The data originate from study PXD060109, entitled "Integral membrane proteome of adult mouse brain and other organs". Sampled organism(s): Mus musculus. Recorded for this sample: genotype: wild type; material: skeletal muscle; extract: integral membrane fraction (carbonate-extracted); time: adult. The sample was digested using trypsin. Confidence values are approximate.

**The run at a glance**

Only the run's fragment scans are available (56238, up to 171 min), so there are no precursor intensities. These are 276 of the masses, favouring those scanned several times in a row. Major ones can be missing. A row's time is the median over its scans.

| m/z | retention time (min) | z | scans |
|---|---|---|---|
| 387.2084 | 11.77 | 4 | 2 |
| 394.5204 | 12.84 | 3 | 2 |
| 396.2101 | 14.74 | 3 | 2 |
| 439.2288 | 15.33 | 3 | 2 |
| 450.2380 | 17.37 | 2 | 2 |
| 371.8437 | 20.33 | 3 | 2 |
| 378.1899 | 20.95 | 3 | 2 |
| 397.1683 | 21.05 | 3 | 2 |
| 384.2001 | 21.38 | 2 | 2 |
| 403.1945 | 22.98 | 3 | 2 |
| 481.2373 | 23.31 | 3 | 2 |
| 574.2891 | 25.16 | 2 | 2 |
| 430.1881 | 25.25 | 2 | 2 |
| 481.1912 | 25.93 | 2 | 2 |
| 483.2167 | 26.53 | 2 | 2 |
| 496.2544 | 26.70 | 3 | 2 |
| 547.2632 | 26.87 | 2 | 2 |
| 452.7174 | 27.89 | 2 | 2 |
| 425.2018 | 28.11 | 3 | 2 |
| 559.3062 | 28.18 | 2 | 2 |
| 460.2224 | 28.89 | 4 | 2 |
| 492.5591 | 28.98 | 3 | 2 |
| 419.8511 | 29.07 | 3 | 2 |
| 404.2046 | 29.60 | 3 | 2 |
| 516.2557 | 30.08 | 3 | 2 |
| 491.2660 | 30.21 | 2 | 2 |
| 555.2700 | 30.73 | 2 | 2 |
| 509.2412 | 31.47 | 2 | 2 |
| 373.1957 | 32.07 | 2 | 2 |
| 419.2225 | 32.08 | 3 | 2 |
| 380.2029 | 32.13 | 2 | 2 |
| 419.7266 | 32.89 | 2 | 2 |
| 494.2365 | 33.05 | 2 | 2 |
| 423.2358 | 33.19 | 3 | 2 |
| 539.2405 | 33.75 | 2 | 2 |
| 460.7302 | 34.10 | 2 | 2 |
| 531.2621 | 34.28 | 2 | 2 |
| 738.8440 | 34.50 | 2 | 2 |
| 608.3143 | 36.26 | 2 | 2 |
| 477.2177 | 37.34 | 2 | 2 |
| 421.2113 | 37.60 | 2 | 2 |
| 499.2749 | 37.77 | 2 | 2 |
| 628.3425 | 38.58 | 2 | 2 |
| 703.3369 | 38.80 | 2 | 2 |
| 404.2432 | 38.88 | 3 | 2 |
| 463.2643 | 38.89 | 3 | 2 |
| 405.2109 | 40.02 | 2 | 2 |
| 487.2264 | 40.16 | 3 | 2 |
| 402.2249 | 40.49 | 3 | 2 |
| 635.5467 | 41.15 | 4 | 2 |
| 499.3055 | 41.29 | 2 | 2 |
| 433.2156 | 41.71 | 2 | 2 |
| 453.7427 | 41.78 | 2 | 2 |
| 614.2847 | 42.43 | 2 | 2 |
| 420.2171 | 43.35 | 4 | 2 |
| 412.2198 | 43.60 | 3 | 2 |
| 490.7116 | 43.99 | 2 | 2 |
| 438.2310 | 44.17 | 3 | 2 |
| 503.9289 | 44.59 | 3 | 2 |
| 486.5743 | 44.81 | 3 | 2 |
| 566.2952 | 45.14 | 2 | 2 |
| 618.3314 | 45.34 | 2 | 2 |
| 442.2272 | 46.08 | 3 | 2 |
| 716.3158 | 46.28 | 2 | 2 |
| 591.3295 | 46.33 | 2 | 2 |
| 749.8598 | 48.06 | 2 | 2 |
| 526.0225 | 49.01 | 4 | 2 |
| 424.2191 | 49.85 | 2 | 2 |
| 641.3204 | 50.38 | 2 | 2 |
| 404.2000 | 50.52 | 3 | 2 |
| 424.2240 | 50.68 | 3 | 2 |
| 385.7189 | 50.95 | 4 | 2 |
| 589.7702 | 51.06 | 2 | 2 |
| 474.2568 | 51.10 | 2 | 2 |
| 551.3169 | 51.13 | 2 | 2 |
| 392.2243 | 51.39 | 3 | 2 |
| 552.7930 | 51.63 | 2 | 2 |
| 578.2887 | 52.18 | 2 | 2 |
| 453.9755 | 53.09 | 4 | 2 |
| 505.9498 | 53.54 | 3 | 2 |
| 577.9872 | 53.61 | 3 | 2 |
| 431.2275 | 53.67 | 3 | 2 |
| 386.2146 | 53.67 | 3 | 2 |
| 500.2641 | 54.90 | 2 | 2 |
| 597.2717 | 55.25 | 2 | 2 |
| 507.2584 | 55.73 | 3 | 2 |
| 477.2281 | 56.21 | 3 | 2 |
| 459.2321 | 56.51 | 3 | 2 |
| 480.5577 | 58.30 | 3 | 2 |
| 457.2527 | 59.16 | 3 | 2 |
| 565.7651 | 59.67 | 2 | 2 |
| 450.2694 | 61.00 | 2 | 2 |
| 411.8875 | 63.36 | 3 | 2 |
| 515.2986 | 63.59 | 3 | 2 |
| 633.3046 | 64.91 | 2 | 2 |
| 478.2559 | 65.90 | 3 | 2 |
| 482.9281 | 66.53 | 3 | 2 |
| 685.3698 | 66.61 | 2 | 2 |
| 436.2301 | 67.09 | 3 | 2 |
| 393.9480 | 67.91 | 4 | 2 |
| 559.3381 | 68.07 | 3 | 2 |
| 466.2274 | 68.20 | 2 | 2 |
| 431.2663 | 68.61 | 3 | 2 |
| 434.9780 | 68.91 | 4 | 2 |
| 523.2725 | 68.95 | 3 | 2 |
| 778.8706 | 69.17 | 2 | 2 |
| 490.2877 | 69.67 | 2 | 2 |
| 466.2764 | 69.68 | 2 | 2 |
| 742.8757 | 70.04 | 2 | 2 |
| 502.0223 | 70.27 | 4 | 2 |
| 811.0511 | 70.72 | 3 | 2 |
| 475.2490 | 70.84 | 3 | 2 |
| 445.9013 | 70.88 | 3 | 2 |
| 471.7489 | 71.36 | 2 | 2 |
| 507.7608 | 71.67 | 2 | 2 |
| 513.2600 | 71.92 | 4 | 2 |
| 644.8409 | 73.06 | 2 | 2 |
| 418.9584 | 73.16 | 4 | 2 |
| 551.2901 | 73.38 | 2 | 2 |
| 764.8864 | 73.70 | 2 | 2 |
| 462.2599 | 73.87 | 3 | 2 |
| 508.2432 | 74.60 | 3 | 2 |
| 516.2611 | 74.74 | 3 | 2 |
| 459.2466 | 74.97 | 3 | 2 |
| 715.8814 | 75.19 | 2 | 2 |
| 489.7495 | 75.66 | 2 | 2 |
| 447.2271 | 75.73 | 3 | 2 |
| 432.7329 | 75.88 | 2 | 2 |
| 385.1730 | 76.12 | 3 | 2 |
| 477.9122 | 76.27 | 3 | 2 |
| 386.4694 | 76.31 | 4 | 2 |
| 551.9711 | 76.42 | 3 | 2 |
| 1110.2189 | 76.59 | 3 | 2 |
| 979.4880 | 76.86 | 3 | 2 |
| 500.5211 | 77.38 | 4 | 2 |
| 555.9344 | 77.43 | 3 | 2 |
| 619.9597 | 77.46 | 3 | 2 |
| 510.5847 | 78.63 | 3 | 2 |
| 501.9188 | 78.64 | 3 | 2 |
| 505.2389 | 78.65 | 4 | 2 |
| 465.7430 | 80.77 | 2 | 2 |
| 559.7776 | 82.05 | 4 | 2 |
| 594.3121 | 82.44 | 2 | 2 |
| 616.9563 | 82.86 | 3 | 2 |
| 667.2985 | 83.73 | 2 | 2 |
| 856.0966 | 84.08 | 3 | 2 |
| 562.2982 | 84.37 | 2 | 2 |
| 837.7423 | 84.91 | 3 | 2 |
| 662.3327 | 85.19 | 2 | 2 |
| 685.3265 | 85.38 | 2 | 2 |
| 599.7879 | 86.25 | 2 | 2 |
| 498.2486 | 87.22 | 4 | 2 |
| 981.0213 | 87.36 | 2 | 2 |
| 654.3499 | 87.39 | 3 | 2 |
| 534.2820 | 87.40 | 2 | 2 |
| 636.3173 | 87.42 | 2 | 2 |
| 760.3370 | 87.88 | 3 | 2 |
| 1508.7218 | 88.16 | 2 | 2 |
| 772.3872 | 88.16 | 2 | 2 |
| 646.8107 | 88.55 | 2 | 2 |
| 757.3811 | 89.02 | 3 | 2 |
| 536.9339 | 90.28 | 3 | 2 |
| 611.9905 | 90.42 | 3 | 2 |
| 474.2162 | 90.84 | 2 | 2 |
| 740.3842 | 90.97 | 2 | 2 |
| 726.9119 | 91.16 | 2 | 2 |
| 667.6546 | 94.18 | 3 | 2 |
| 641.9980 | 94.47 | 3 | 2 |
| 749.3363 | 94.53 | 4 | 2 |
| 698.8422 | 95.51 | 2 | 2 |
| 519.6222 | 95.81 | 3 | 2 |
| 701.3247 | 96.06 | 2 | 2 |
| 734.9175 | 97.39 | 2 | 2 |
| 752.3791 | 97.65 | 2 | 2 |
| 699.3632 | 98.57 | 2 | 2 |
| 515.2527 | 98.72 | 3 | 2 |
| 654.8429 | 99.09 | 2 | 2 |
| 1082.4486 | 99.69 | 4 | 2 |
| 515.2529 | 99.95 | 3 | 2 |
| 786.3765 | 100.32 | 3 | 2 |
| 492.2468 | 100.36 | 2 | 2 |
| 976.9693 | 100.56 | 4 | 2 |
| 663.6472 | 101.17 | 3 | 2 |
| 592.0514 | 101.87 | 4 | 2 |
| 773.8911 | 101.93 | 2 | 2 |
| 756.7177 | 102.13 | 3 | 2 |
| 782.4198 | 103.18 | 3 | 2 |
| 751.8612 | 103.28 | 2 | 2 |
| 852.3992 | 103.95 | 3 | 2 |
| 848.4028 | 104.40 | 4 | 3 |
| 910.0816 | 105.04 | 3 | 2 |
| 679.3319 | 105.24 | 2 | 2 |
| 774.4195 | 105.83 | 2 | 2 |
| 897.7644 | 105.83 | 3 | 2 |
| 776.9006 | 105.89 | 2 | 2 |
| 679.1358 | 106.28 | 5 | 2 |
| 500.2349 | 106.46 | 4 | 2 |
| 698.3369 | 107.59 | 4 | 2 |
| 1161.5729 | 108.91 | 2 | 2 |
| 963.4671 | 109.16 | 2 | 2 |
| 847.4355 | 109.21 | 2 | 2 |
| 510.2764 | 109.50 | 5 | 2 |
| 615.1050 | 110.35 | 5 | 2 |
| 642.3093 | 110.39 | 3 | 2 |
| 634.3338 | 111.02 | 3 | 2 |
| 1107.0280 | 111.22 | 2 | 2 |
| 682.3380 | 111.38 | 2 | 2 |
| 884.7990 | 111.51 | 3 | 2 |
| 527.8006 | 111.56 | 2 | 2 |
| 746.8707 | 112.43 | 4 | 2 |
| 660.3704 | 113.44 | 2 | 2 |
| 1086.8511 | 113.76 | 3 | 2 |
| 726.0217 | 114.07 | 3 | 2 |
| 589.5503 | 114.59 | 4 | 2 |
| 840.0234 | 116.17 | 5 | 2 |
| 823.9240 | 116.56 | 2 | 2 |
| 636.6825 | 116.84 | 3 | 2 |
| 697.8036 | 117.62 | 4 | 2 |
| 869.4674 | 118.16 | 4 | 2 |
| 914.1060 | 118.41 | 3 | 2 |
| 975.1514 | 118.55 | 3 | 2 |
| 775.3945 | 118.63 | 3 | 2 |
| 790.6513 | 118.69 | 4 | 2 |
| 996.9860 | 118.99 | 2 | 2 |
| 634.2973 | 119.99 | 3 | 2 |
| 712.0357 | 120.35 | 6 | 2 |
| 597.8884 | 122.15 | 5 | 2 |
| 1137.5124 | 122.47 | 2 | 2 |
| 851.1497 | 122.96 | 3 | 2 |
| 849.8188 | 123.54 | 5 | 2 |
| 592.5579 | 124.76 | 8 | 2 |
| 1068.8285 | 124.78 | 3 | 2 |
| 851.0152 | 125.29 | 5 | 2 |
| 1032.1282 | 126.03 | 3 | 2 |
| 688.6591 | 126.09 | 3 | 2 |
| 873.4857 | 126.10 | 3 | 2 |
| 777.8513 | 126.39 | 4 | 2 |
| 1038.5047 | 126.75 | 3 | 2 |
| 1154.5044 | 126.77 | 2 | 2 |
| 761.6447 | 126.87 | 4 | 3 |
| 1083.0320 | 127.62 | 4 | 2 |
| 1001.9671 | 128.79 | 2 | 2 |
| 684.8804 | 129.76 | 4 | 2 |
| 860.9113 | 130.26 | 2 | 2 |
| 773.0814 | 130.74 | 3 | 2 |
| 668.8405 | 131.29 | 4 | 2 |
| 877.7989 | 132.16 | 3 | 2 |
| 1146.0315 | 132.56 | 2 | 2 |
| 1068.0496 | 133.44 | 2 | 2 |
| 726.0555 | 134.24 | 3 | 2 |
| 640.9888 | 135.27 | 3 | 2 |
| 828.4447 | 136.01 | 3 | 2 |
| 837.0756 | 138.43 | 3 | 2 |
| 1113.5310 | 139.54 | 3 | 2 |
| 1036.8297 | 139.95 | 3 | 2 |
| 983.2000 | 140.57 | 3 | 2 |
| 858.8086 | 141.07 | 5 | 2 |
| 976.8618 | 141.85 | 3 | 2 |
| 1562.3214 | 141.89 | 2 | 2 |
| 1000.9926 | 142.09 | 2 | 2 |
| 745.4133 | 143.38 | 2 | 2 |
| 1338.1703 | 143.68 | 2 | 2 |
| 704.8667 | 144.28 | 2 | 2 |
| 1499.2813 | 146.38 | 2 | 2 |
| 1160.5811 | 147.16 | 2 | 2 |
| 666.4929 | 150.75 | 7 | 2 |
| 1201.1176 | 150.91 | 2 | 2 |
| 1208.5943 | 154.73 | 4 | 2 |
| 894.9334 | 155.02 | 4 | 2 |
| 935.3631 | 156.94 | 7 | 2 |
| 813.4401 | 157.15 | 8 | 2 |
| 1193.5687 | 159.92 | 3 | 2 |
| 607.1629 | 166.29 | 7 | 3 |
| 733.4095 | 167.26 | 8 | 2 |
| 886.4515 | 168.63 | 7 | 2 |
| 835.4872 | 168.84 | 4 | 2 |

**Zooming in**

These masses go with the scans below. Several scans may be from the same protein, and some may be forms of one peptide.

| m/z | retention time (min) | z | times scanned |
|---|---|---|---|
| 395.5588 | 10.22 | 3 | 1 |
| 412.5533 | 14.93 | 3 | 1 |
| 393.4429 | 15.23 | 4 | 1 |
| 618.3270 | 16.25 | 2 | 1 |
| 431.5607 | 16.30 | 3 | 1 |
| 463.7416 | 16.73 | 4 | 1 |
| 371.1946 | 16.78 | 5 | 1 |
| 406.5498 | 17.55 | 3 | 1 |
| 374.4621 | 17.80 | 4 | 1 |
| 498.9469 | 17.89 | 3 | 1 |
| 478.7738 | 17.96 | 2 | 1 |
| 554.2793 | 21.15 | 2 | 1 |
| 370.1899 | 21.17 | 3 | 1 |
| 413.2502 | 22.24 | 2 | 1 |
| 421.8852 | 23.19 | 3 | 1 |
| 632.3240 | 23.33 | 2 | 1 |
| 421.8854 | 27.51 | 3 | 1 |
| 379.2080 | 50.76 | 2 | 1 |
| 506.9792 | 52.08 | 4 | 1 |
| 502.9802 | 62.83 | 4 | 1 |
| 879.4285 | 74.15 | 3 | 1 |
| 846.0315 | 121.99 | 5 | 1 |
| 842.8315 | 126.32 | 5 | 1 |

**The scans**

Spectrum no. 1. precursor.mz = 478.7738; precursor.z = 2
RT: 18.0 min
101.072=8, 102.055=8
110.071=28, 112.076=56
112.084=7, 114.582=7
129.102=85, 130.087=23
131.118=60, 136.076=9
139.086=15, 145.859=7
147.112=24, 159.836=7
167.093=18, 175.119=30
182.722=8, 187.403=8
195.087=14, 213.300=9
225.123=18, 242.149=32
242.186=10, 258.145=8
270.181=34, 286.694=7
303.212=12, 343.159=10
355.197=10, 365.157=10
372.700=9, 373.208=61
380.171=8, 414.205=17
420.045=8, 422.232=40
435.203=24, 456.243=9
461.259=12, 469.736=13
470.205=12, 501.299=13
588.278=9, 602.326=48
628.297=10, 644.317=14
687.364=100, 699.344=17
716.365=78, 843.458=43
Assigned peaks: 687.364 y6, 129.102 y1-H2O, 373.208 y3, 843.458 y7, 422.232 y7++, 270.181 b2, 242.149 y4-H2O++, 147.112 y1, 130.087 y1-NH3, 501.299 y4, 242.186 a2, 355.197 y3-H2O, 343.159 K(fo)GE internal, 456.243 b4, 258.145 y2-H2O, 102.055 Imm-E
Rank 1: LK(fo)GEKPEK
Assignment confidence: strong
Other candidates: -
From: Triadin (Trdn, E9Q9K5)

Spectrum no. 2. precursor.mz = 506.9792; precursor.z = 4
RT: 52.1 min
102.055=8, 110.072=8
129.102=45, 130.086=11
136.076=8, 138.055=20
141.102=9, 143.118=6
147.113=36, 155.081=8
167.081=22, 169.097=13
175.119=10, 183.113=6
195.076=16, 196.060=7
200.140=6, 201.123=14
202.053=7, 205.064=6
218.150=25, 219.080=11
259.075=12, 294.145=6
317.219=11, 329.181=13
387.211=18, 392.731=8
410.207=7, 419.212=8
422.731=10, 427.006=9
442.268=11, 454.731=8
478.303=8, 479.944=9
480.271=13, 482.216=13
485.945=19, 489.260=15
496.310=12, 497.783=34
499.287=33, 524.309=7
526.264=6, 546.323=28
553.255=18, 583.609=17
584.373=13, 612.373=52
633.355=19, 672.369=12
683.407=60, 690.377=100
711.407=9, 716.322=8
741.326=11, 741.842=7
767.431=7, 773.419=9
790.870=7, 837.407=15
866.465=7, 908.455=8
Assigned peaks: 553.255 y4, 583.609 y14+++, 482.216 y3, 259.075 b2-H2O, 741.326 y11++, 175.119 y1, 716.322 y5, 136.076 Imm-Y, 102.055 a1, 110.072 Imm-H, 790.870 y12++
Rank 1: EM(ox)PAVHEQKDQYAFC(cam)R
Assignment confidence: strong
Other candidates: -
From: Triadin (Trdn, E9Q9K5)
Likely interfering peptide: KAEIGIAM(ox)GSGTAVAK, 3+, precursor 507.28. Ions: 147.113 y1, 200.140 b2, 218.150 y2, 317.219 y3, 329.181 b3, 442.268 b4, 499.287 b5, 546.323 y6, 612.373 b6, 633.355 y7, 683.407 b7, 690.377 y8, 837.407 y9, 908.455 y10

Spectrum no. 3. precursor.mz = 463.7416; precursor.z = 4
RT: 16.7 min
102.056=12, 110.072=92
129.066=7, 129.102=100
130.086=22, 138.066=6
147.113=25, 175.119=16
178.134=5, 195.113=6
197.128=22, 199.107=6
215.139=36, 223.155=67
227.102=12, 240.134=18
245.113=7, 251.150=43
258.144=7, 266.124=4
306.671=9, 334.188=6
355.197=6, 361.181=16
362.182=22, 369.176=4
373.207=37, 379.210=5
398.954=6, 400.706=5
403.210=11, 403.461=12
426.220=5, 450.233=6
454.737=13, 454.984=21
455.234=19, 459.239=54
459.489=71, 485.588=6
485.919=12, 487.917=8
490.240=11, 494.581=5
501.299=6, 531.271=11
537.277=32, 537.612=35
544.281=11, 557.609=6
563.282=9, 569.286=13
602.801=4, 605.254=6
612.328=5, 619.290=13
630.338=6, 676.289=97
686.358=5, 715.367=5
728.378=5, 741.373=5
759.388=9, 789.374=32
Assigned peaks: 129.102 y1-H2O, 110.072 Imm-H, 459.489 precursor-NH3++++, 459.239 precursor-H2O++++, 251.150 y4++, 373.207 y3, 215.139 a2, 537.612 y13+++ isotope, 537.277 y13+++, 147.113 y1, 362.182 b3-H2O, 130.086 y1-NH3, 619.290 b5-H2O, 569.286 b14+++, 102.056 a1, 403.461 y13++++ isotope, 227.102 PE internal, 544.281 y9++, 490.240 b4-H2O, 403.210 y13++++, 306.671 y5-H2O++, 759.388 y6, 258.144 y2-H2O, 199.107 PE-CO internal, 355.197 y3-H2O, 630.338 y5, 501.299 y4, 728.378 y12-NH3++, 379.210 IHQ internal, 741.373 y6-H2O, 612.328 y5-H2O, 602.801 b10-H2O++, 266.124 HQ internal
Rank 1: EIHQEKAEKEEKPEK
Assignment confidence: very strong
Other candidates: -
From: Triadin (Trdn, E9Q9K5)
Likely interfering peptide: HIAEDADR, 2+, precursor 463.72. Ions: 175.119 y1, 361.181 y3, 605.254 y5, 676.289 y6, 789.374 y7

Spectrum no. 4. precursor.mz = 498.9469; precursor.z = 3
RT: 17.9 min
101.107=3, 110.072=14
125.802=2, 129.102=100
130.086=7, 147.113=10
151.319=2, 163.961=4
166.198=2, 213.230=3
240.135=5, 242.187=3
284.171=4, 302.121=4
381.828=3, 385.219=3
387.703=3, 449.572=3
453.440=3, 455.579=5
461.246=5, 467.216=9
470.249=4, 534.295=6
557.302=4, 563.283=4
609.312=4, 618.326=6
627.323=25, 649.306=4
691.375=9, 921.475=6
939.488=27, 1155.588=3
Assigned peaks: 129.102 y1-H2O, 939.488 y8, 627.323 y11++, 110.072 Imm-H, 147.113 y1, 691.375 y12++, 130.086 y1-NH3, 618.326 y11-H2O++, 534.295 y9++, 921.475 y8-H2O, 461.246 y8-H2O++, 557.302 y5, 284.171 y2, 470.249 y8++, 385.219 y3, 242.187 b2, 101.107 Imm-K
Rank 1: LKGEKPEK(fo)TATHK
Assignment confidence: moderate
Other candidates: -
From: Triadin (Trdn, E9Q9K5), if the peptide is right

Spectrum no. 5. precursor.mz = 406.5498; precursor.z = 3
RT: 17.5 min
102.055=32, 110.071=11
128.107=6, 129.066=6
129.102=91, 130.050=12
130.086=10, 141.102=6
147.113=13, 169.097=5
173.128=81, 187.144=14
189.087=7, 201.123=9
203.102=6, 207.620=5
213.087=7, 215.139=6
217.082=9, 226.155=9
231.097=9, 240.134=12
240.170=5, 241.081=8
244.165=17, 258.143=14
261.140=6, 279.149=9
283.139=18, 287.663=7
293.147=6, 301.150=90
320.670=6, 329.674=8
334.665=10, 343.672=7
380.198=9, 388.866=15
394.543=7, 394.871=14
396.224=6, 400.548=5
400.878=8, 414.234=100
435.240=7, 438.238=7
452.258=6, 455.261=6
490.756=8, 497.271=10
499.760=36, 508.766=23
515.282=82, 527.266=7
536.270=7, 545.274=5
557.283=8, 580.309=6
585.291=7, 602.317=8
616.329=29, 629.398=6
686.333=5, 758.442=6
Assigned peaks: 414.234 y4, 129.102 b2++, 301.150 y3, 515.282 y5, 102.055 Imm-E, 616.329 y6, 283.139 y3-H2O, 187.144 TI-CO internal, 258.143 y5++, 147.113 y1, 130.086 y1-NH3, 497.271 y5-H2O, 231.097 ET internal, 217.082 SE internal, 400.878 precursor-NH3+++, 602.317 b5, 213.087 ET-H2O internal, 585.291 b5-NH3, 189.087 SE-CO internal, 343.672 b6-NH3++, 536.270 b10++, 527.266 b10-H2O++, 215.139 TI internal, 396.224 y4-H2O, 455.261 b4-H2O, 203.102 TT internal, 293.147 b5-NH3++, 400.548 precursor-H2O+++, 545.274 y10++, 686.333 b6-NH3, 207.620 y4++, 240.170 b2-NH3
Rank 1: KKSEETTID(-h2o)GK
Assignment confidence: strong
Other candidates: -
From: Triadin (Trdn, E9Q9K5)

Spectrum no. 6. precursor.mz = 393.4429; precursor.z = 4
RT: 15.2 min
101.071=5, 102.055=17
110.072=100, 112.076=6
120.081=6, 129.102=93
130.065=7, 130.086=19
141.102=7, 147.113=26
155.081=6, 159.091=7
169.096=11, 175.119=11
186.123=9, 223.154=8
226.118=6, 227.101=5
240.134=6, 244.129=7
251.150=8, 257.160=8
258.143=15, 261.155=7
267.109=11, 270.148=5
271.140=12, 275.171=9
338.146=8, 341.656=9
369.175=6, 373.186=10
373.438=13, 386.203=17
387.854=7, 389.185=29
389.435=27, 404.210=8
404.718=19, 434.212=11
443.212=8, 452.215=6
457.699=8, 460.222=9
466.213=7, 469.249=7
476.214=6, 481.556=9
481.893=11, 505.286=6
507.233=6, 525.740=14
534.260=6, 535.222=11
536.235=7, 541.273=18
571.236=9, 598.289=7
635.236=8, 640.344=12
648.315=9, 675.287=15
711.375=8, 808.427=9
Assigned peaks: 110.072 Imm-H, 129.102 y1-H2O, 389.185 precursor-NH3++++, 389.435 precursor-NH3++++ isotope, 147.113 y1, 404.718 y7++, 130.086 y1-NH3, 541.273 y4, 102.055 Imm-E, 386.203 y3-H2O, 258.143 y2-NH3, 640.344 y5, 271.140 y4++, 481.893 y12+++ isotope, 267.109 HE internal, 169.096 PA internal, 808.427 y7, 275.171 y2, 481.556 y12+++, 457.699 b8-NH3++, 257.160 y2-H2O, 711.375 y6, 443.212 y11+++, 404.210 y3, 141.102 PA-CO internal, 598.289 b5-H2O, 244.129 b2, 466.213 b8++, 507.233 b9-NH3++, 226.118 b2-H2O, 270.148 y7+++, 101.071 Imm-Q, 227.101 b2-NH3
Rank 1: KDDKEM(ox)PAVHEQK
Assignment confidence: very strong
Other candidates: -
From: Triadin (Trdn, E9Q9K5)

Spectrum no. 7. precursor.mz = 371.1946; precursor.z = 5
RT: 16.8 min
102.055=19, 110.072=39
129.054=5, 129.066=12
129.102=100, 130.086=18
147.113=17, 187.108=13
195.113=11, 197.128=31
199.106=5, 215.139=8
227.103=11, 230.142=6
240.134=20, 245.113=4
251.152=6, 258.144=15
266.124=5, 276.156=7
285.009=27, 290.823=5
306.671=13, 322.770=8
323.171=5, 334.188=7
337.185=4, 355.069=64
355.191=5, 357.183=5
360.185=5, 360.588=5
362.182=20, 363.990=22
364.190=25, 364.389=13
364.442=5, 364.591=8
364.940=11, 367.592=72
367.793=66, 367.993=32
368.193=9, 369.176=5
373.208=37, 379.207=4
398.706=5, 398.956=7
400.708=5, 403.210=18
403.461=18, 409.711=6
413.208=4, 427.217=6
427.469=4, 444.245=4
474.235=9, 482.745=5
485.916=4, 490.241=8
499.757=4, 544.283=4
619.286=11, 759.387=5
The same neutral mass as scan 3, in a different charge state and at about the same time. The peaks in common include scan 3's y1, y3, y4++, y6 and y9++.
Assigned peaks: 129.102 y1-H2O, 367.592 precursor-H2O^5, 367.793 precursor-NH3^5, 110.072 Imm-H, 373.208 y3, 367.993 precursor-NH3^5 isotope, 362.182 b3-H2O, 102.055 a1, 130.086 y1-NH3, 147.113 y1, 258.144 y2-H2O, 187.108 y3++, 306.671 y5-H2O++, 619.286 b5-H2O, 227.103 PE internal, 368.193 precursor-NH3^5 2nd isotope, 474.235 b8-H2O++, 322.770 y13^5, 490.241 b4-H2O, 215.139 a2, 276.156 y2, 409.711 b7-H2O++, 251.152 y4++, 266.124 HQ internal, 199.106 PE-CO internal, 759.387 y6, 544.283 y9++, 444.245 y7++, 499.757 y8-H2O++, 379.207 IHQ internal
Rank 1: EIHQEKAEKEEKPEK
Assignment confidence: very strong
Other candidates: -
From: Triadin (Trdn, E9Q9K5)

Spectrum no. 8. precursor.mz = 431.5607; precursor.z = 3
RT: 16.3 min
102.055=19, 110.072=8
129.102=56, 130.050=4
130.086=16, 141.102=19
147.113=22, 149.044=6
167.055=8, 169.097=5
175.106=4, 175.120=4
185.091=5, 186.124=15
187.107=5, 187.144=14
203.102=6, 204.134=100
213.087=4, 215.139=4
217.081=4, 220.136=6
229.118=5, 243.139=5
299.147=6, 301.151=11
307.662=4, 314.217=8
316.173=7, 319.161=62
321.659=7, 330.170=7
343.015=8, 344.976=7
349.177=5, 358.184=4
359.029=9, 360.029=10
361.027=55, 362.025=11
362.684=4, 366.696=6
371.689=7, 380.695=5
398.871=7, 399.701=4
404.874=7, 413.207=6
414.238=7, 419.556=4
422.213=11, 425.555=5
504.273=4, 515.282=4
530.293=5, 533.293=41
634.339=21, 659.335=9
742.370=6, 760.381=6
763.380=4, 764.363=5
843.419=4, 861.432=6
Assigned peaks: 204.134 y2, 319.161 y3, 129.102 y1-H2O, 533.293 y5, 147.113 y1, 634.339 y6, 102.055 Imm-E, 130.086 y1-NH3, 186.124 b1, 187.144 TI-CO internal, 422.213 b7-H2O++, 301.151 y3-H2O, 659.335 b5, 314.217 b2, 330.170 b5++, 414.238 y4-H2O, 371.689 b6-H2O++, 321.659 b5-NH3++, 203.102 TT internal, 861.432 b7, 742.370 b6-H2O, 760.381 b6, 187.107 y2-NH3, 530.293 b4, 185.091 TT-H2O internal, 425.555 precursor-H2O+++, 229.118 ID internal, 380.695 b6++, 763.380 y7, 843.419 b7-H2O, 215.139 TI internal, 515.282 y5-H2O, 217.081 SE internal, 175.106 TT-CO internal
Rank 1: (cam)-KKSEETTIDGK
Assignment confidence: weak
Other candidates: K(cam)KSEETTIDGK - very weak; KK(cam)SEETTIDGK - very weak
These differ only in where the modification sits.
From: Triadin (Trdn, E9Q9K5), if the peptide is right

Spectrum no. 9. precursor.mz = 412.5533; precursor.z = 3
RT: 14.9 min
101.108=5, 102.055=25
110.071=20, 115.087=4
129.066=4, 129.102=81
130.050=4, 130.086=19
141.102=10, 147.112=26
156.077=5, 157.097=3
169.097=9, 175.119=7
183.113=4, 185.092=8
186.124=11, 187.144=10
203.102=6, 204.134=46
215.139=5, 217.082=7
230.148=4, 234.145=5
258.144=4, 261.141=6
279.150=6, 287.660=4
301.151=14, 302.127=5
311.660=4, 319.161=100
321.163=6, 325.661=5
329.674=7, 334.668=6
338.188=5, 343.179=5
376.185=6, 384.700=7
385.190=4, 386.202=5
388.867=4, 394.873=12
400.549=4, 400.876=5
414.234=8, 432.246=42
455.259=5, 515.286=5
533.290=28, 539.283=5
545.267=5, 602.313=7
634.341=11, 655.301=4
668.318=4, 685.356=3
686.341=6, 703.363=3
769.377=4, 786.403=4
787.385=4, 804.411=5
Compared with scan 5, this peptide measures about 18.01 Da heavier. The peaks in common include scan 5's b2++, b5 and y1. Shifted by that mass, divided by the ion's charge: that scan's b10++ to 545.267, y3 to 319.161, y4 to 432.246, y5 to 533.290, y6 to 634.341.
Assigned peaks: 319.161 y3, 129.102 b2++, 204.134 y2, 432.246 y4, 533.290 y5, 147.112 y1, 102.055 Imm-E, 130.086 y1-NH3, 301.151 y3-H2O, 186.124 y2-H2O, 634.341 y6, 187.144 TI-CO internal, 185.092 TT-H2O internal, 414.234 y4-H2O, 602.313 b5, 217.082 SE internal, 203.102 TT internal, 686.341 b6-NH3, 215.139 TI internal, 455.259 b4-H2O, 343.179 b6-H2O++, 545.267 b10++, 804.411 b7, 101.108 a1, 515.286 y5-H2O, 787.385 b7-NH3, 786.403 b7-H2O, 258.144 y5-H2O++, 685.356 b6-H2O, 703.363 b6
Rank 1: KKSEETTIDGK
Assignment confidence: very strong
Other candidates: -
From: Triadin (Trdn, E9Q9K5)

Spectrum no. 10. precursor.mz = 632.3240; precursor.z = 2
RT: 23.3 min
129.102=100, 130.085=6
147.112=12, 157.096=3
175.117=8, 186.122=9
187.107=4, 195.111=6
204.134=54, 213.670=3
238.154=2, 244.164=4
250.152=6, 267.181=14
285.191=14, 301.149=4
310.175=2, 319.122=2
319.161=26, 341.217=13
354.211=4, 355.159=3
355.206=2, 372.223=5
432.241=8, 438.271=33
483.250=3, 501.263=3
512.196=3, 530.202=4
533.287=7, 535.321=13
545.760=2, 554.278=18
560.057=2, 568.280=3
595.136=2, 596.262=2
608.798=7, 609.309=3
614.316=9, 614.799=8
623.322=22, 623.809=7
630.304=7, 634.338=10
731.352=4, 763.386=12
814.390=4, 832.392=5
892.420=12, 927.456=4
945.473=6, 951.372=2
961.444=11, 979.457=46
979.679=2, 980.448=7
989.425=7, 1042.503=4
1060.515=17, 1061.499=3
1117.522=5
Relative to scan 9, the neutral mass is about 28.00 Da heavier. The peaks in common include that scan's y1, y2, y3, y4, y5 and y6. Shifted by that mass: that scan's b5 to 630.304, b6 to 731.352, b7 to 832.392.
Assigned peaks: 129.102 a1, 204.134 y2, 979.457 y9, 319.161 y3, 623.322 precursor-H2O++, 554.278 y10++, 1060.515 b9, 267.181 b2-H2O, 285.191 b2, 763.386 y7, 147.112 y1, 892.420 y8, 961.444 y9-H2O, 634.338 y6, 186.122 y2-H2O, 432.241 y4, 623.809 precursor-NH3++, 630.304 b5, 533.287 y5, 945.473 b8, 130.085 y1-NH3, 372.223 b3, 832.392 b7, 1117.522 b10, 1042.503 b9-H2O, 731.352 b6, 927.456 b8-H2O, 187.107 y2-NH3, 814.390 b7-H2O, 301.149 y3-H2O, 354.211 b3-H2O, 157.096 b1, 501.263 b4, 483.250 b4-H2O, 545.760 y10-NH3++
Rank 1: (fo)-KKSEETTIDGK
Assignment confidence: moderate
Other candidates: KK(fo)SEETTIDGK - very weak
These differ only in where the modification sits.
From: Triadin (Trdn, E9Q9K5)

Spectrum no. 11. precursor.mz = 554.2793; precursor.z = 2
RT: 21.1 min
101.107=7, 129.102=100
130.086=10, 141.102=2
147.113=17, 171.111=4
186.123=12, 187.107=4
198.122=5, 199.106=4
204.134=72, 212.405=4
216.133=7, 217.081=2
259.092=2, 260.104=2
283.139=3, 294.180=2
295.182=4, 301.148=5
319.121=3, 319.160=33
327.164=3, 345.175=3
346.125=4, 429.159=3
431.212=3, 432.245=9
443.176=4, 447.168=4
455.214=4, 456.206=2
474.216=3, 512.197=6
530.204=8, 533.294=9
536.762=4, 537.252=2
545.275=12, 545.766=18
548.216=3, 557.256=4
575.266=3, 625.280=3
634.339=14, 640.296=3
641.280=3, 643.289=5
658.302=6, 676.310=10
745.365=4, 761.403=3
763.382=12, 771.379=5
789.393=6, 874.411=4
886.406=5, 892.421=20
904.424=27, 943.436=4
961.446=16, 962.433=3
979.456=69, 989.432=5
Against scan 9, the neutral mass is about 128.09 Da lighter. Shared peaks include that scan's y1, y2, y3, y4, y5 and y6. Shifted by that mass: scan 9's b5 to 474.216 (b4 here), b6 to 575.266 (b5 here), b7 to 676.310 (b6 here).
Assigned peaks: 129.102 y1-H2O, 204.134 y2, 979.456 y9, 319.160 y3, 904.424 b8, 892.421 y8, 545.766 precursor-NH3++, 147.113 y1, 961.446 b9, 634.339 y6, 545.275 precursor-H2O++, 763.382 y7, 186.123 y2-H2O, 676.310 b6, 130.086 y1-NH3, 432.245 y4, 533.294 y5, 216.133 b2, 101.107 a1, 789.393 b7, 658.302 b6-H2O, 301.148 y3-H2O, 886.406 b8-H2O, 771.379 b7-H2O, 198.122 b2-H2O, 199.106 b2-NH3, 187.107 y2-NH3, 874.411 y8-H2O, 447.168 SEET internal, 745.365 y7-H2O, 943.436 b9-H2O, 346.125 SEE internal, 557.256 b5-H2O, 474.216 b4, 761.403 a7, 345.175 b3, 431.212 TTID internal, 575.266 b5, 327.164 b3-H2O, 962.433 y9-NH3, 217.081 SE internal, 456.206 b4-H2O, 259.092 EE internal
Rank 1: KSEETTIDGK
Assignment confidence: very strong
Other candidates: -
From: Triadin (Trdn, E9Q9K5)

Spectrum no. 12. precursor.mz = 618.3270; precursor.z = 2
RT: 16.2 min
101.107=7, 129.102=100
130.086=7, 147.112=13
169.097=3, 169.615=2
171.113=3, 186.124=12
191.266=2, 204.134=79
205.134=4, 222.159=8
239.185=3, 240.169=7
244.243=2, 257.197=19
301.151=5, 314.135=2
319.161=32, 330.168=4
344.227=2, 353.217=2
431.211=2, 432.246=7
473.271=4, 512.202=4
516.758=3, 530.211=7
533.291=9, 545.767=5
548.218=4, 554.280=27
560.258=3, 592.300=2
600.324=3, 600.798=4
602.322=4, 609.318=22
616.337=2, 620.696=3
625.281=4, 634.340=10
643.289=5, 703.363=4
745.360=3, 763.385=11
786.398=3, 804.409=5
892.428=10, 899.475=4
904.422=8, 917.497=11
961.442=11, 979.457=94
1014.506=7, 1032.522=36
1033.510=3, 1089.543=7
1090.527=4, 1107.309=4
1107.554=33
The same neutral mass as scan 9, at another charge. The peaks in common include scan 9's b6, b7, y1, y2, y3, y4, y5 and y6.
Assigned peaks: 129.102 y1-H2O, 979.457 y9, 204.134 y2, 1032.522 b9, 1107.554 y10, 319.161 y3, 554.280 y10++, 609.318 precursor-H2O++, 257.197 b2, 147.112 y1, 186.124 y2-H2O, 763.385 y7, 961.442 y9-H2O, 917.497 b8, 892.428 y8, 634.340 y6, 533.291 y5, 432.246 y4, 101.107 a1, 1089.543 b10, 130.086 y1-NH3, 240.169 b2-NH3, 1014.506 b9-H2O, 804.409 b7, 545.767 y10-NH3++, 301.151 y3-H2O, 602.322 b5, 703.363 b6, 473.271 b4, 330.168 TID internal, 1090.527 y10-NH3, 899.475 b8-H2O, 786.398 b7-H2O, 239.185 b2-H2O, 516.758 b9++, 616.337 y6-H2O, 431.211 TTID internal, 344.227 b3
Rank 1: KKSEETTIDGK
Assignment confidence: very strong
Other candidates: -
From: Triadin (Trdn, E9Q9K5)

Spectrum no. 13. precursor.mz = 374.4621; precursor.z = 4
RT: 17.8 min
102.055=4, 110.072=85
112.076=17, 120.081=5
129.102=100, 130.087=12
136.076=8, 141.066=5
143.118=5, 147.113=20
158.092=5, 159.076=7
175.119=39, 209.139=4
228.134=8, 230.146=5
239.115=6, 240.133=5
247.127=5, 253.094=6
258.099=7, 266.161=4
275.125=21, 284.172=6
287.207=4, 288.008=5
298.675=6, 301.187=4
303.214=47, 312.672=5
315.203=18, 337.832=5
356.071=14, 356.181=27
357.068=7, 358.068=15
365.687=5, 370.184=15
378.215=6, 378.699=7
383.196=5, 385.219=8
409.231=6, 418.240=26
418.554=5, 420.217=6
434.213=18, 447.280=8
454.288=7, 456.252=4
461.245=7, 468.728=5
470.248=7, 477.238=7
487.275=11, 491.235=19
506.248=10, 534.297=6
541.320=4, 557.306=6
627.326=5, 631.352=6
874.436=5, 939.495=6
Assigned peaks: 129.102 y1-H2O, 110.072 Imm-H, 147.113 y1, 130.087 y1-NH3, 385.219 y3, 470.248 y8++, 284.172 y2, 939.495 y8, 557.306 y5, 534.297 y9++, 627.326 y11++, 418.554 y11+++, 102.055 Imm-E, 456.252 y4, 266.161 y2-H2O
Rank 1: LKGEKPEK(fo)TATHK
Assignment confidence: moderate
Other candidates: -
From: Triadin (Trdn, E9Q9K5), if the peptide is right

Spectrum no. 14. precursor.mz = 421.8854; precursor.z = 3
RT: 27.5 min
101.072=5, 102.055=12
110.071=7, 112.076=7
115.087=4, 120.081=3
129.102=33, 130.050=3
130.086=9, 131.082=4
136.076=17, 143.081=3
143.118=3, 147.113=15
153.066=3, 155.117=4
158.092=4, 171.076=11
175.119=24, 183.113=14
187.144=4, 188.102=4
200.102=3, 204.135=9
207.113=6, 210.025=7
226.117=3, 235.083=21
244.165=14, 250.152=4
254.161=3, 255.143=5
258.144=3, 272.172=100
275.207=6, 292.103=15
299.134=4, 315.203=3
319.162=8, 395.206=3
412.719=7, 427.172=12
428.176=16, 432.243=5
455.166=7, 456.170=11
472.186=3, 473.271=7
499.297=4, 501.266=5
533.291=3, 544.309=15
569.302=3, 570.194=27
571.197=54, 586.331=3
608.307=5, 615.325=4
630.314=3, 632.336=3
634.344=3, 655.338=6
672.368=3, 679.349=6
Assigned peaks: 129.102 a1, 147.113 y1, 102.055 Imm-E, 204.135 y2, 130.086 y1-NH3, 319.162 y3, 473.271 a4, 501.266 b4, 432.243 y4, 630.314 b5, 533.291 y5, 634.344 y6, 258.144 y5-H2O++
Rank 1: K(fo)KSEETTIDGK
Assignment confidence: weak
Other candidates: KKS(fo)EETTIDGK - very weak; KK(fo)SEETTIDGK - very weak
These differ only in where the modification sits.
From: Triadin (Trdn, E9Q9K5)

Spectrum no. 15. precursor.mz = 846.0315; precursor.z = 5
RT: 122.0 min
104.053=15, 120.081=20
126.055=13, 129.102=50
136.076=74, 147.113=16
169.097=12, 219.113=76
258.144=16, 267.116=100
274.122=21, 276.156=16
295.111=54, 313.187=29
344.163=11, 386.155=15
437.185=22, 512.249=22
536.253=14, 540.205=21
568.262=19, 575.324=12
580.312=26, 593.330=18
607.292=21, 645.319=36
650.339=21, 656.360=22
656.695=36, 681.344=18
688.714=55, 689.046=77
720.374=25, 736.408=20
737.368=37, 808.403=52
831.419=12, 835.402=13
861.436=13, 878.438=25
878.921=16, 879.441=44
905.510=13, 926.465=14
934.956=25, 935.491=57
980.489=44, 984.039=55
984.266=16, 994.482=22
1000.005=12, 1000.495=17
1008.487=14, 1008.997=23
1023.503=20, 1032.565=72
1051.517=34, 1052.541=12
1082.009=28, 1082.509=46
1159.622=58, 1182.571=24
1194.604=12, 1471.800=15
Assigned peaks: 267.116 a2, 689.046 y20+++ isotope, 136.076 Imm-Y, 1032.565 y20++, 1159.622 y11, 984.039 y19++, 688.714 y20+++, 295.111 b2, 129.102 y1-H2O, 1082.509 b19++ isotope, 656.695 y19+++ isotope, 313.187 PSK internal, 1082.009 b19++, 580.312 y11++, 1008.997 b18++ isotope, 656.360 y19+++, 607.292 b16+++, 736.408 y14++, 120.081 Imm-F, 593.330 PPPSLT internal, 276.156 y2, 147.113 y1, 258.144 y2-H2O, 104.053 Imm-M, 1471.800 y14, 1008.487 b18++, 169.097 PA internal, 344.163 PVM(ox) internal
Rank 1: YMIDMFVHGDLKPGQSPVM(ox)PPPSLTPSKPALSTTALEEK
Assignment confidence: strong
Other candidates: YMIDM(ox)FVHGDLKPGQSPVMPPPSLTPSKPALSTTALEEK - very weak
These differ only in where the modification sits.
From: Triadin (Trdn, E9Q9K5)

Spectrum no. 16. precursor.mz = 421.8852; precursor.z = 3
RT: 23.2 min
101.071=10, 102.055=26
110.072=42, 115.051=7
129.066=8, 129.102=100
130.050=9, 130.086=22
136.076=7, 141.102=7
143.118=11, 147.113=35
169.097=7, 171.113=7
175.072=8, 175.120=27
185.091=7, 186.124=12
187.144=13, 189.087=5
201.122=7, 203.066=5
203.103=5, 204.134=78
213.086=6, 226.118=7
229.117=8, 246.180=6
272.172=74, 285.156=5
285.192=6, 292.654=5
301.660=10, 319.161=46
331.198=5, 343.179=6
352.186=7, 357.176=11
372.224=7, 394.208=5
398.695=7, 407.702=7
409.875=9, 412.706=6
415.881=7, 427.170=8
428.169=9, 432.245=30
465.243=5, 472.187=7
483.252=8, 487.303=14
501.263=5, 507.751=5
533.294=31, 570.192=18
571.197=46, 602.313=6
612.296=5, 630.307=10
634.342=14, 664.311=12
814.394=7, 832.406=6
Assigned peaks: 129.102 y1-H2O, 204.134 y2, 319.161 y3, 147.113 y1, 533.294 y5, 432.245 y4, 102.055 Imm-E, 130.086 y1-NH3, 634.342 y6, 186.124 y2-H2O, 357.176 b6-H2O++, 630.307 b5, 483.252 b4-H2O, 407.702 b7-H2O++, 814.394 b7-H2O, 372.224 b3, 415.881 precursor-H2O+++, 832.406 b7, 285.192 b2, 602.313 a5, 501.263 b4, 612.296 b5-H2O
Rank 1: KK(fo)SEETTIDGK
Assignment confidence: weak
Other candidates: K(fo)KSEETTIDGK - very weak; (fo)-KKSEETTIDGK - very weak
These differ only in where the modification sits.
From: Triadin (Trdn, E9Q9K5)

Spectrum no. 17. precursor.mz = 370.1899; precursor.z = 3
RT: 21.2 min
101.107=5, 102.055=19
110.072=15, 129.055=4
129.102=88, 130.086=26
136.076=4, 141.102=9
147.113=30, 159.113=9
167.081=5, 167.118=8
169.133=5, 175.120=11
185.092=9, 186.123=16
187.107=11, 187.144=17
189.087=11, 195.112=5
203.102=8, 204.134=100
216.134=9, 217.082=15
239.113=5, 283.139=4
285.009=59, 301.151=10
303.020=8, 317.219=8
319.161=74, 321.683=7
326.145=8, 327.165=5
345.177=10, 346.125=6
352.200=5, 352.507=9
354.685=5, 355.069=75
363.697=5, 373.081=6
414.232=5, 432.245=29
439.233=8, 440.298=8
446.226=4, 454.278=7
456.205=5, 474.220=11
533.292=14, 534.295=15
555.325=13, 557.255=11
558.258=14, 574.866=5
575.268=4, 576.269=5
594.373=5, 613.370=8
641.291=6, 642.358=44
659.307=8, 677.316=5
Assigned peaks: 204.134 y2, 129.102 y1-H2O, 319.161 y3, 147.113 y1, 432.245 y4, 130.086 y1-NH3, 102.055 Imm-E, 186.123 y2-H2O, 534.295 y5 isotope, 533.292 y5, 558.258 b5-H2O isotope, 557.255 b5-H2O, 187.107 y2-NH3, 474.220 b4, 301.151 y3-H2O, 345.177 b3, 216.134 b2, 346.125 SEE internal, 101.107 a1, 576.269 b5 isotope, 327.165 b3-H2O, 414.232 y4-H2O, 456.205 b4-H2O, 446.226 a4, 575.268 b5
Rank 1: KSEETTIDGK via the M+1 peak
Assignment confidence: very strong
Other candidates: -
From: Triadin (Trdn, E9Q9K5)

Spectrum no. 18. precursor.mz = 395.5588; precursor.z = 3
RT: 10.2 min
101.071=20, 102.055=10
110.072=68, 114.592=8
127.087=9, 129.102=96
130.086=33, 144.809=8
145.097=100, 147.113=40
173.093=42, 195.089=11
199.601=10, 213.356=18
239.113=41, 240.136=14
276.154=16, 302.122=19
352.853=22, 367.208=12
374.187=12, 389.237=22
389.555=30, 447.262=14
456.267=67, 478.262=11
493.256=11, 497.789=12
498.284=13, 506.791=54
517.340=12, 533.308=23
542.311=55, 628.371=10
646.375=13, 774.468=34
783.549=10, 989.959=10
Assigned peaks: 145.097 a2, 129.102 y1-H2O, 110.072 Imm-H, 456.267 y7++, 542.311 y9++, 506.791 y8++, 173.093 b2, 239.113 TH internal, 147.113 y1, 774.468 y6, 130.086 y1-NH3, 389.555 precursor-H2O+++, 533.308 y9-H2O++, 389.237 y3, 276.154 y2, 447.262 y7-H2O++, 646.375 y5, 498.284 y8-NH3++, 367.208 THK internal, 497.789 y8-H2O++, 517.340 y4, 628.371 y5-H2O, 102.055 Imm-E
Rank 1: TATHKEKLEK
Assignment confidence: very strong
Other candidates: -
From: Triadin (Trdn, E9Q9K5)

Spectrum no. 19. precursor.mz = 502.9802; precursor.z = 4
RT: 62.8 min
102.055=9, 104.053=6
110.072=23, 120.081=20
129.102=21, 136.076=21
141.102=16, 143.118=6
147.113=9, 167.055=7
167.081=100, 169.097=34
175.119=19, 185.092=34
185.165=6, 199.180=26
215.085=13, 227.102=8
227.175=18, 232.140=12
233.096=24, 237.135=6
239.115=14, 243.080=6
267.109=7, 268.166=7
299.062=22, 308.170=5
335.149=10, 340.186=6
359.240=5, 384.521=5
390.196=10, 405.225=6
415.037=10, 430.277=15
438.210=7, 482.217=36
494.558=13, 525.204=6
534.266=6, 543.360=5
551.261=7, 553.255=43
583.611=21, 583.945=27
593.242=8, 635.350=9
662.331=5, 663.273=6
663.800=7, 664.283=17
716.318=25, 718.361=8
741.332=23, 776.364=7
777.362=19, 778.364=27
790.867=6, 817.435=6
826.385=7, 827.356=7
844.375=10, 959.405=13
Against scan 2, the neutral mass is about 16.00 Da lighter. Shared peaks include that scan's y1, y3, y4, y5, y11++, y12++ and y14+++.
Assigned peaks: 553.255 y4, 482.217 y3, 583.945 y14+++ isotope, 716.318 y5, 233.096 a2, 110.072 Imm-H, 741.332 y11++, 136.076 Imm-Y, 583.611 y14+++, 120.081 Imm-F, 175.119 y1, 959.405 y7, 494.558 y11+++, 335.149 y2, 844.375 y6, 102.055 a1, 826.385 y13++, 551.261 y13+++, 827.356 y6-NH3, 663.800 y10-H2O++, 268.166 PAV internal, 790.867 y12++, 405.225 PAVH internal, 104.053 Imm-M, 243.080 b2-H2O, 534.266 PAVHE internal, 308.170 AVH internal
Rank 1: EMPAVHEQKDQYAFC(cam)R
Assignment confidence: very strong
Other candidates: -
From: Triadin (Trdn, E9Q9K5)
Likely interfering peptide: GGSHDAPENTLAAIR, 3+, precursor 503.59. Ions: 359.240 y3, 430.277 y4, 525.204 b6, 543.360 y5

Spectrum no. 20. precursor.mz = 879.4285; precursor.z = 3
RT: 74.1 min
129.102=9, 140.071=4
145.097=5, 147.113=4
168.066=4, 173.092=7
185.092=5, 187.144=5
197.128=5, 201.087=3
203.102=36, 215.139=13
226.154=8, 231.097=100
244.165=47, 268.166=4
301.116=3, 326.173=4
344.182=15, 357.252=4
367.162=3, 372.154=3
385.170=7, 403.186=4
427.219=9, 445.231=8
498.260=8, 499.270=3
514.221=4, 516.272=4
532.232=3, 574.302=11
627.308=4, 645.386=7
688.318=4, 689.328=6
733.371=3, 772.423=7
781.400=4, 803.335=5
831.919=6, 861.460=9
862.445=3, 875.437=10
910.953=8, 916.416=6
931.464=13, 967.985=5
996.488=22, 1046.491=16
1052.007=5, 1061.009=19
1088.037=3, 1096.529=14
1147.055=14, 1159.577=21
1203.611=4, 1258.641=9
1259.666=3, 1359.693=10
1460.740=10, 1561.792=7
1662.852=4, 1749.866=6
Assigned peaks: 231.097 b2, 244.165 y2, 203.102 a2, 996.488 y19++, 1159.577 y10, 1061.009 y20++, 1046.491 y9, 344.182 b3, 1096.529 y21++, 1147.055 y22++, 215.139 IT internal, 931.464 y8, 574.302 y5, 875.437 y16++, 1359.693 y12, 1460.740 y13, 427.219 b4-H2O, 129.102 y1-H2O, 1258.641 y11, 445.231 b4, 226.154 y2-H2O, 498.260 b5-H2O, 910.953 y17++, 1561.792 y14, 173.092 TA internal, 1749.866 y16, 689.328 y6, 831.919 y15++, 197.128 IT-H2O internal, 145.097 TA-CO internal, 967.985 y18++, 187.144 IT-CO internal, 147.113 y1, 326.173 b3-H2O, 516.272 b5, 357.252 y3, 781.400 y14++, 1662.852 y15, 301.116 EGN internal, 201.087 AE internal, 499.270 y4-H2O, 372.154 AEGN internal
Rank 1: TEITAEGNASTTTTVIDNKN(deam)GC(cam)IPK
Assignment confidence: very strong
Other candidates: -
From: Triadin (Trdn, E9Q9K5)

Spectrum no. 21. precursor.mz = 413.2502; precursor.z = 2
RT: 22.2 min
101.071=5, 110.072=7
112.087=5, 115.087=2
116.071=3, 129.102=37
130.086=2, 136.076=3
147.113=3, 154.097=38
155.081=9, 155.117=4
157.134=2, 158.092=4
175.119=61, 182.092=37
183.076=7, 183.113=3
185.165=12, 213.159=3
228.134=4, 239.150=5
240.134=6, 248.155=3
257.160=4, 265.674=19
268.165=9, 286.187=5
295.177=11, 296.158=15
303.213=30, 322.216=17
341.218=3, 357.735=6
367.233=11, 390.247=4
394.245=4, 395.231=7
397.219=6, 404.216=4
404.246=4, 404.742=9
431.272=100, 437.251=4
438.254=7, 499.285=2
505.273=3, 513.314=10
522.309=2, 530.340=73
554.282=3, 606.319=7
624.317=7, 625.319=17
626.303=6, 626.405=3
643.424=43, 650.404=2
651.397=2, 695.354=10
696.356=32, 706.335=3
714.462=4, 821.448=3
Assigned peaks: 530.340 y4, 129.102 y1-H2O, 303.213 y2, 265.674 y4++, 296.158 b3, 513.314 y4-NH3, 268.165 a3, 286.187 y2-NH3, 112.087 Imm-R-NH3, 257.160 y4-NH3++, 404.246 precursor-H2O++, 505.273 b5-H2O, 147.113 y1, 130.086 y1-NH3
Rank 1: TPPK(fo)ARK
Assignment confidence: moderate
Other candidates: (fo)-TPPKARK - very weak
These differ only in where the modification sits.
From: Triadin (Trdn, E9Q9K5), if the peptide is right

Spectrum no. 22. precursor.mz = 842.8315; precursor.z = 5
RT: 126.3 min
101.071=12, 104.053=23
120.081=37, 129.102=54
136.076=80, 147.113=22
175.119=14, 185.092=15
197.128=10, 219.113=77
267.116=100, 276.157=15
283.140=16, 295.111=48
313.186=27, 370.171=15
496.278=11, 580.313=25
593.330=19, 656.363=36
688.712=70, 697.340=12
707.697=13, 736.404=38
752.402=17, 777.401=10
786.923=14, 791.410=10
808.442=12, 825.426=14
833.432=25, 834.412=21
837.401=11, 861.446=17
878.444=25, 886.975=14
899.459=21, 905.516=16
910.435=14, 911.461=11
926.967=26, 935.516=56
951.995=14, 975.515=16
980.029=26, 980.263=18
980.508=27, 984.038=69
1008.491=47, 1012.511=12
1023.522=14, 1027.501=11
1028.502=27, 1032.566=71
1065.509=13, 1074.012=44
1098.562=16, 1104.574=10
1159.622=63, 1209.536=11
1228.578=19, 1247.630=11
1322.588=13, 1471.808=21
Relative to scan 15, the neutral mass is about 16.00 Da lighter. Shared peaks include that scan's y11, y11++, y14, y14++, y19++, y19+++, y20++ and y20+++. Shifted by that mass, divided by the ion's charge: scan 15's b19++ to 1074.012.
Assigned peaks: 267.116 a2, 136.076 Imm-Y, 1032.566 y20++, 688.712 y20+++, 984.038 y19++, 1159.622 y11, 935.516 y18++, 129.102 y1-H2O, 295.111 b2, 1008.491 b18++, 1074.012 b19++, 736.404 y14++, 120.081 Imm-F, 656.363 y19+++, 313.186 PSK internal, 878.444 y8, 580.313 y11++, 104.053 Imm-M, 147.113 y1, 1471.808 y14, 593.330 PPPSLT internal, 975.515 y19-NH3++, 283.140 PGQ internal, 276.157 y2, 370.171 PGQS internal, 185.092 SP internal, 910.435 b16++, 786.923 y15++, 886.975 y17++, 1065.509 b19-NH3++, 1322.588 b11, 101.071 Imm-Q, 496.278 y9++, 791.410 y7, 197.128 PV internal
Rank 1: YMIDMFVHGDLKPGQSPVMPPPSLTPSKPALSTTALEEK
Assignment confidence: strong
Other candidates: -
From: Triadin (Trdn, E9Q9K5)

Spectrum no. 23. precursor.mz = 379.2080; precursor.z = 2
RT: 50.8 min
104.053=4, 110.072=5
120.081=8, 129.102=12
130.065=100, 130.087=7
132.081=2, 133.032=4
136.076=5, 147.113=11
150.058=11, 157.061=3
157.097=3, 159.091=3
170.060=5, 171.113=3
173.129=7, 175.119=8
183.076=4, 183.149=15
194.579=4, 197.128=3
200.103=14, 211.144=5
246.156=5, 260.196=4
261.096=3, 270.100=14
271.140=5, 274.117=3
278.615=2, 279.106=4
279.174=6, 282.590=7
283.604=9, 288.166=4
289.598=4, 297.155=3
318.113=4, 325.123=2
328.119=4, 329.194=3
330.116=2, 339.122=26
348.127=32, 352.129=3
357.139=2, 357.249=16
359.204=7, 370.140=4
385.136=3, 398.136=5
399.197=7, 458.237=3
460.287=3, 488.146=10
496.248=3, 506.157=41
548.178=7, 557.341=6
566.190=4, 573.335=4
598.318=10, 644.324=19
Assigned peaks: 644.324 y6, 357.249 y3, 129.102 y1-H2O, 147.113 y1, 130.087 y1-NH3, 260.196 y2, 171.113 b2
Rank 1: IGS(fo)DPLK
Assignment confidence: very weak
Other candidates: (fo)-IGSDPLK - very weak
These differ only in where the modification sits.
From: Triadin (Trdn, E9Q9K5), if the peptide is right

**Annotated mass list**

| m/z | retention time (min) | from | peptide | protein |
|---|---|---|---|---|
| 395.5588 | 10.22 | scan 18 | TATHKEKLEK | Trdn |
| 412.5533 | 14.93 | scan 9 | KKSEETTIDGK | Trdn |
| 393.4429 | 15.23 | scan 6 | KDDKEM(ox)PAVHEQK | Trdn |
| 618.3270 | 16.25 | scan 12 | KKSEETTIDGK | Trdn |
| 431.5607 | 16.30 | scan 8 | (cam)-KKSEETTIDGK (only a guess) | Trdn, if the peptide is right |
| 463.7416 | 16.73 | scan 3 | EIHQEKAEKEEKPEK | Trdn |
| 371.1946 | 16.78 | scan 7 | EIHQEKAEKEEKPEK | Trdn |
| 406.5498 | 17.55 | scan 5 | KKSEETTID(-h2o)GK | Trdn |
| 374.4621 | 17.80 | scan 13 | LKGEKPEK(fo)TATHK (uncertain) | Trdn, if the peptide is right |
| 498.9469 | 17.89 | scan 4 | LKGEKPEK(fo)TATHK (uncertain) | Trdn, if the peptide is right |
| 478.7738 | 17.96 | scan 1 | LK(fo)GEKPEK | Trdn |
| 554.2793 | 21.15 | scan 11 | KSEETTIDGK | Trdn |
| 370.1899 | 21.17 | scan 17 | KSEETTIDGK via the M+1 peak | Trdn |
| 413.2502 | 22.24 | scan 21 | TPPK(fo)ARK (uncertain) | Trdn, if the peptide is right |
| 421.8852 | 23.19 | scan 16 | KK(fo)SEETTIDGK (site uncertain) | Trdn |
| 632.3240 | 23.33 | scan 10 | (fo)-KKSEETTIDGK (site uncertain) | Trdn |
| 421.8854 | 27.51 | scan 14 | K(fo)KSEETTIDGK (site uncertain) | Trdn |
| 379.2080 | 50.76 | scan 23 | IGS(fo)DPLK (only a guess) | Trdn, if the peptide is right |
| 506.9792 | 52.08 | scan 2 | EM(ox)PAVHEQKDQYAFC(cam)R | Trdn |
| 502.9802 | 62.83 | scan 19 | EMPAVHEQKDQYAFC(cam)R | Trdn |
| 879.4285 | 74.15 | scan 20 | TEITAEGNASTTTTVIDNKN(deam)GC(cam)IPK | Trdn |
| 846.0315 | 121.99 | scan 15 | YMIDMFVHGDLKPGQSPVM(ox)PPPSLTPSKPALSTTALEEK (site uncertain) | Trdn |
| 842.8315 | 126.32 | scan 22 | YMIDMFVHGDLKPGQSPVMPPPSLTPSKPALSTTALEEK | Trdn |

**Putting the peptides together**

- Scans 1, 2, 3, 5, 6, 7, 9, 10, 11, 12, 14, 15, 16, 17, 18, 19, 20 and 22: 9 peptides of Triadin (Trdn, E9Q9K5). These scans cover residues 2-26, 143-157, 175-192, 250-308 and 333-343 of its 693 residues. Scans 4, 8, 13, 21 and 23 may belong here too.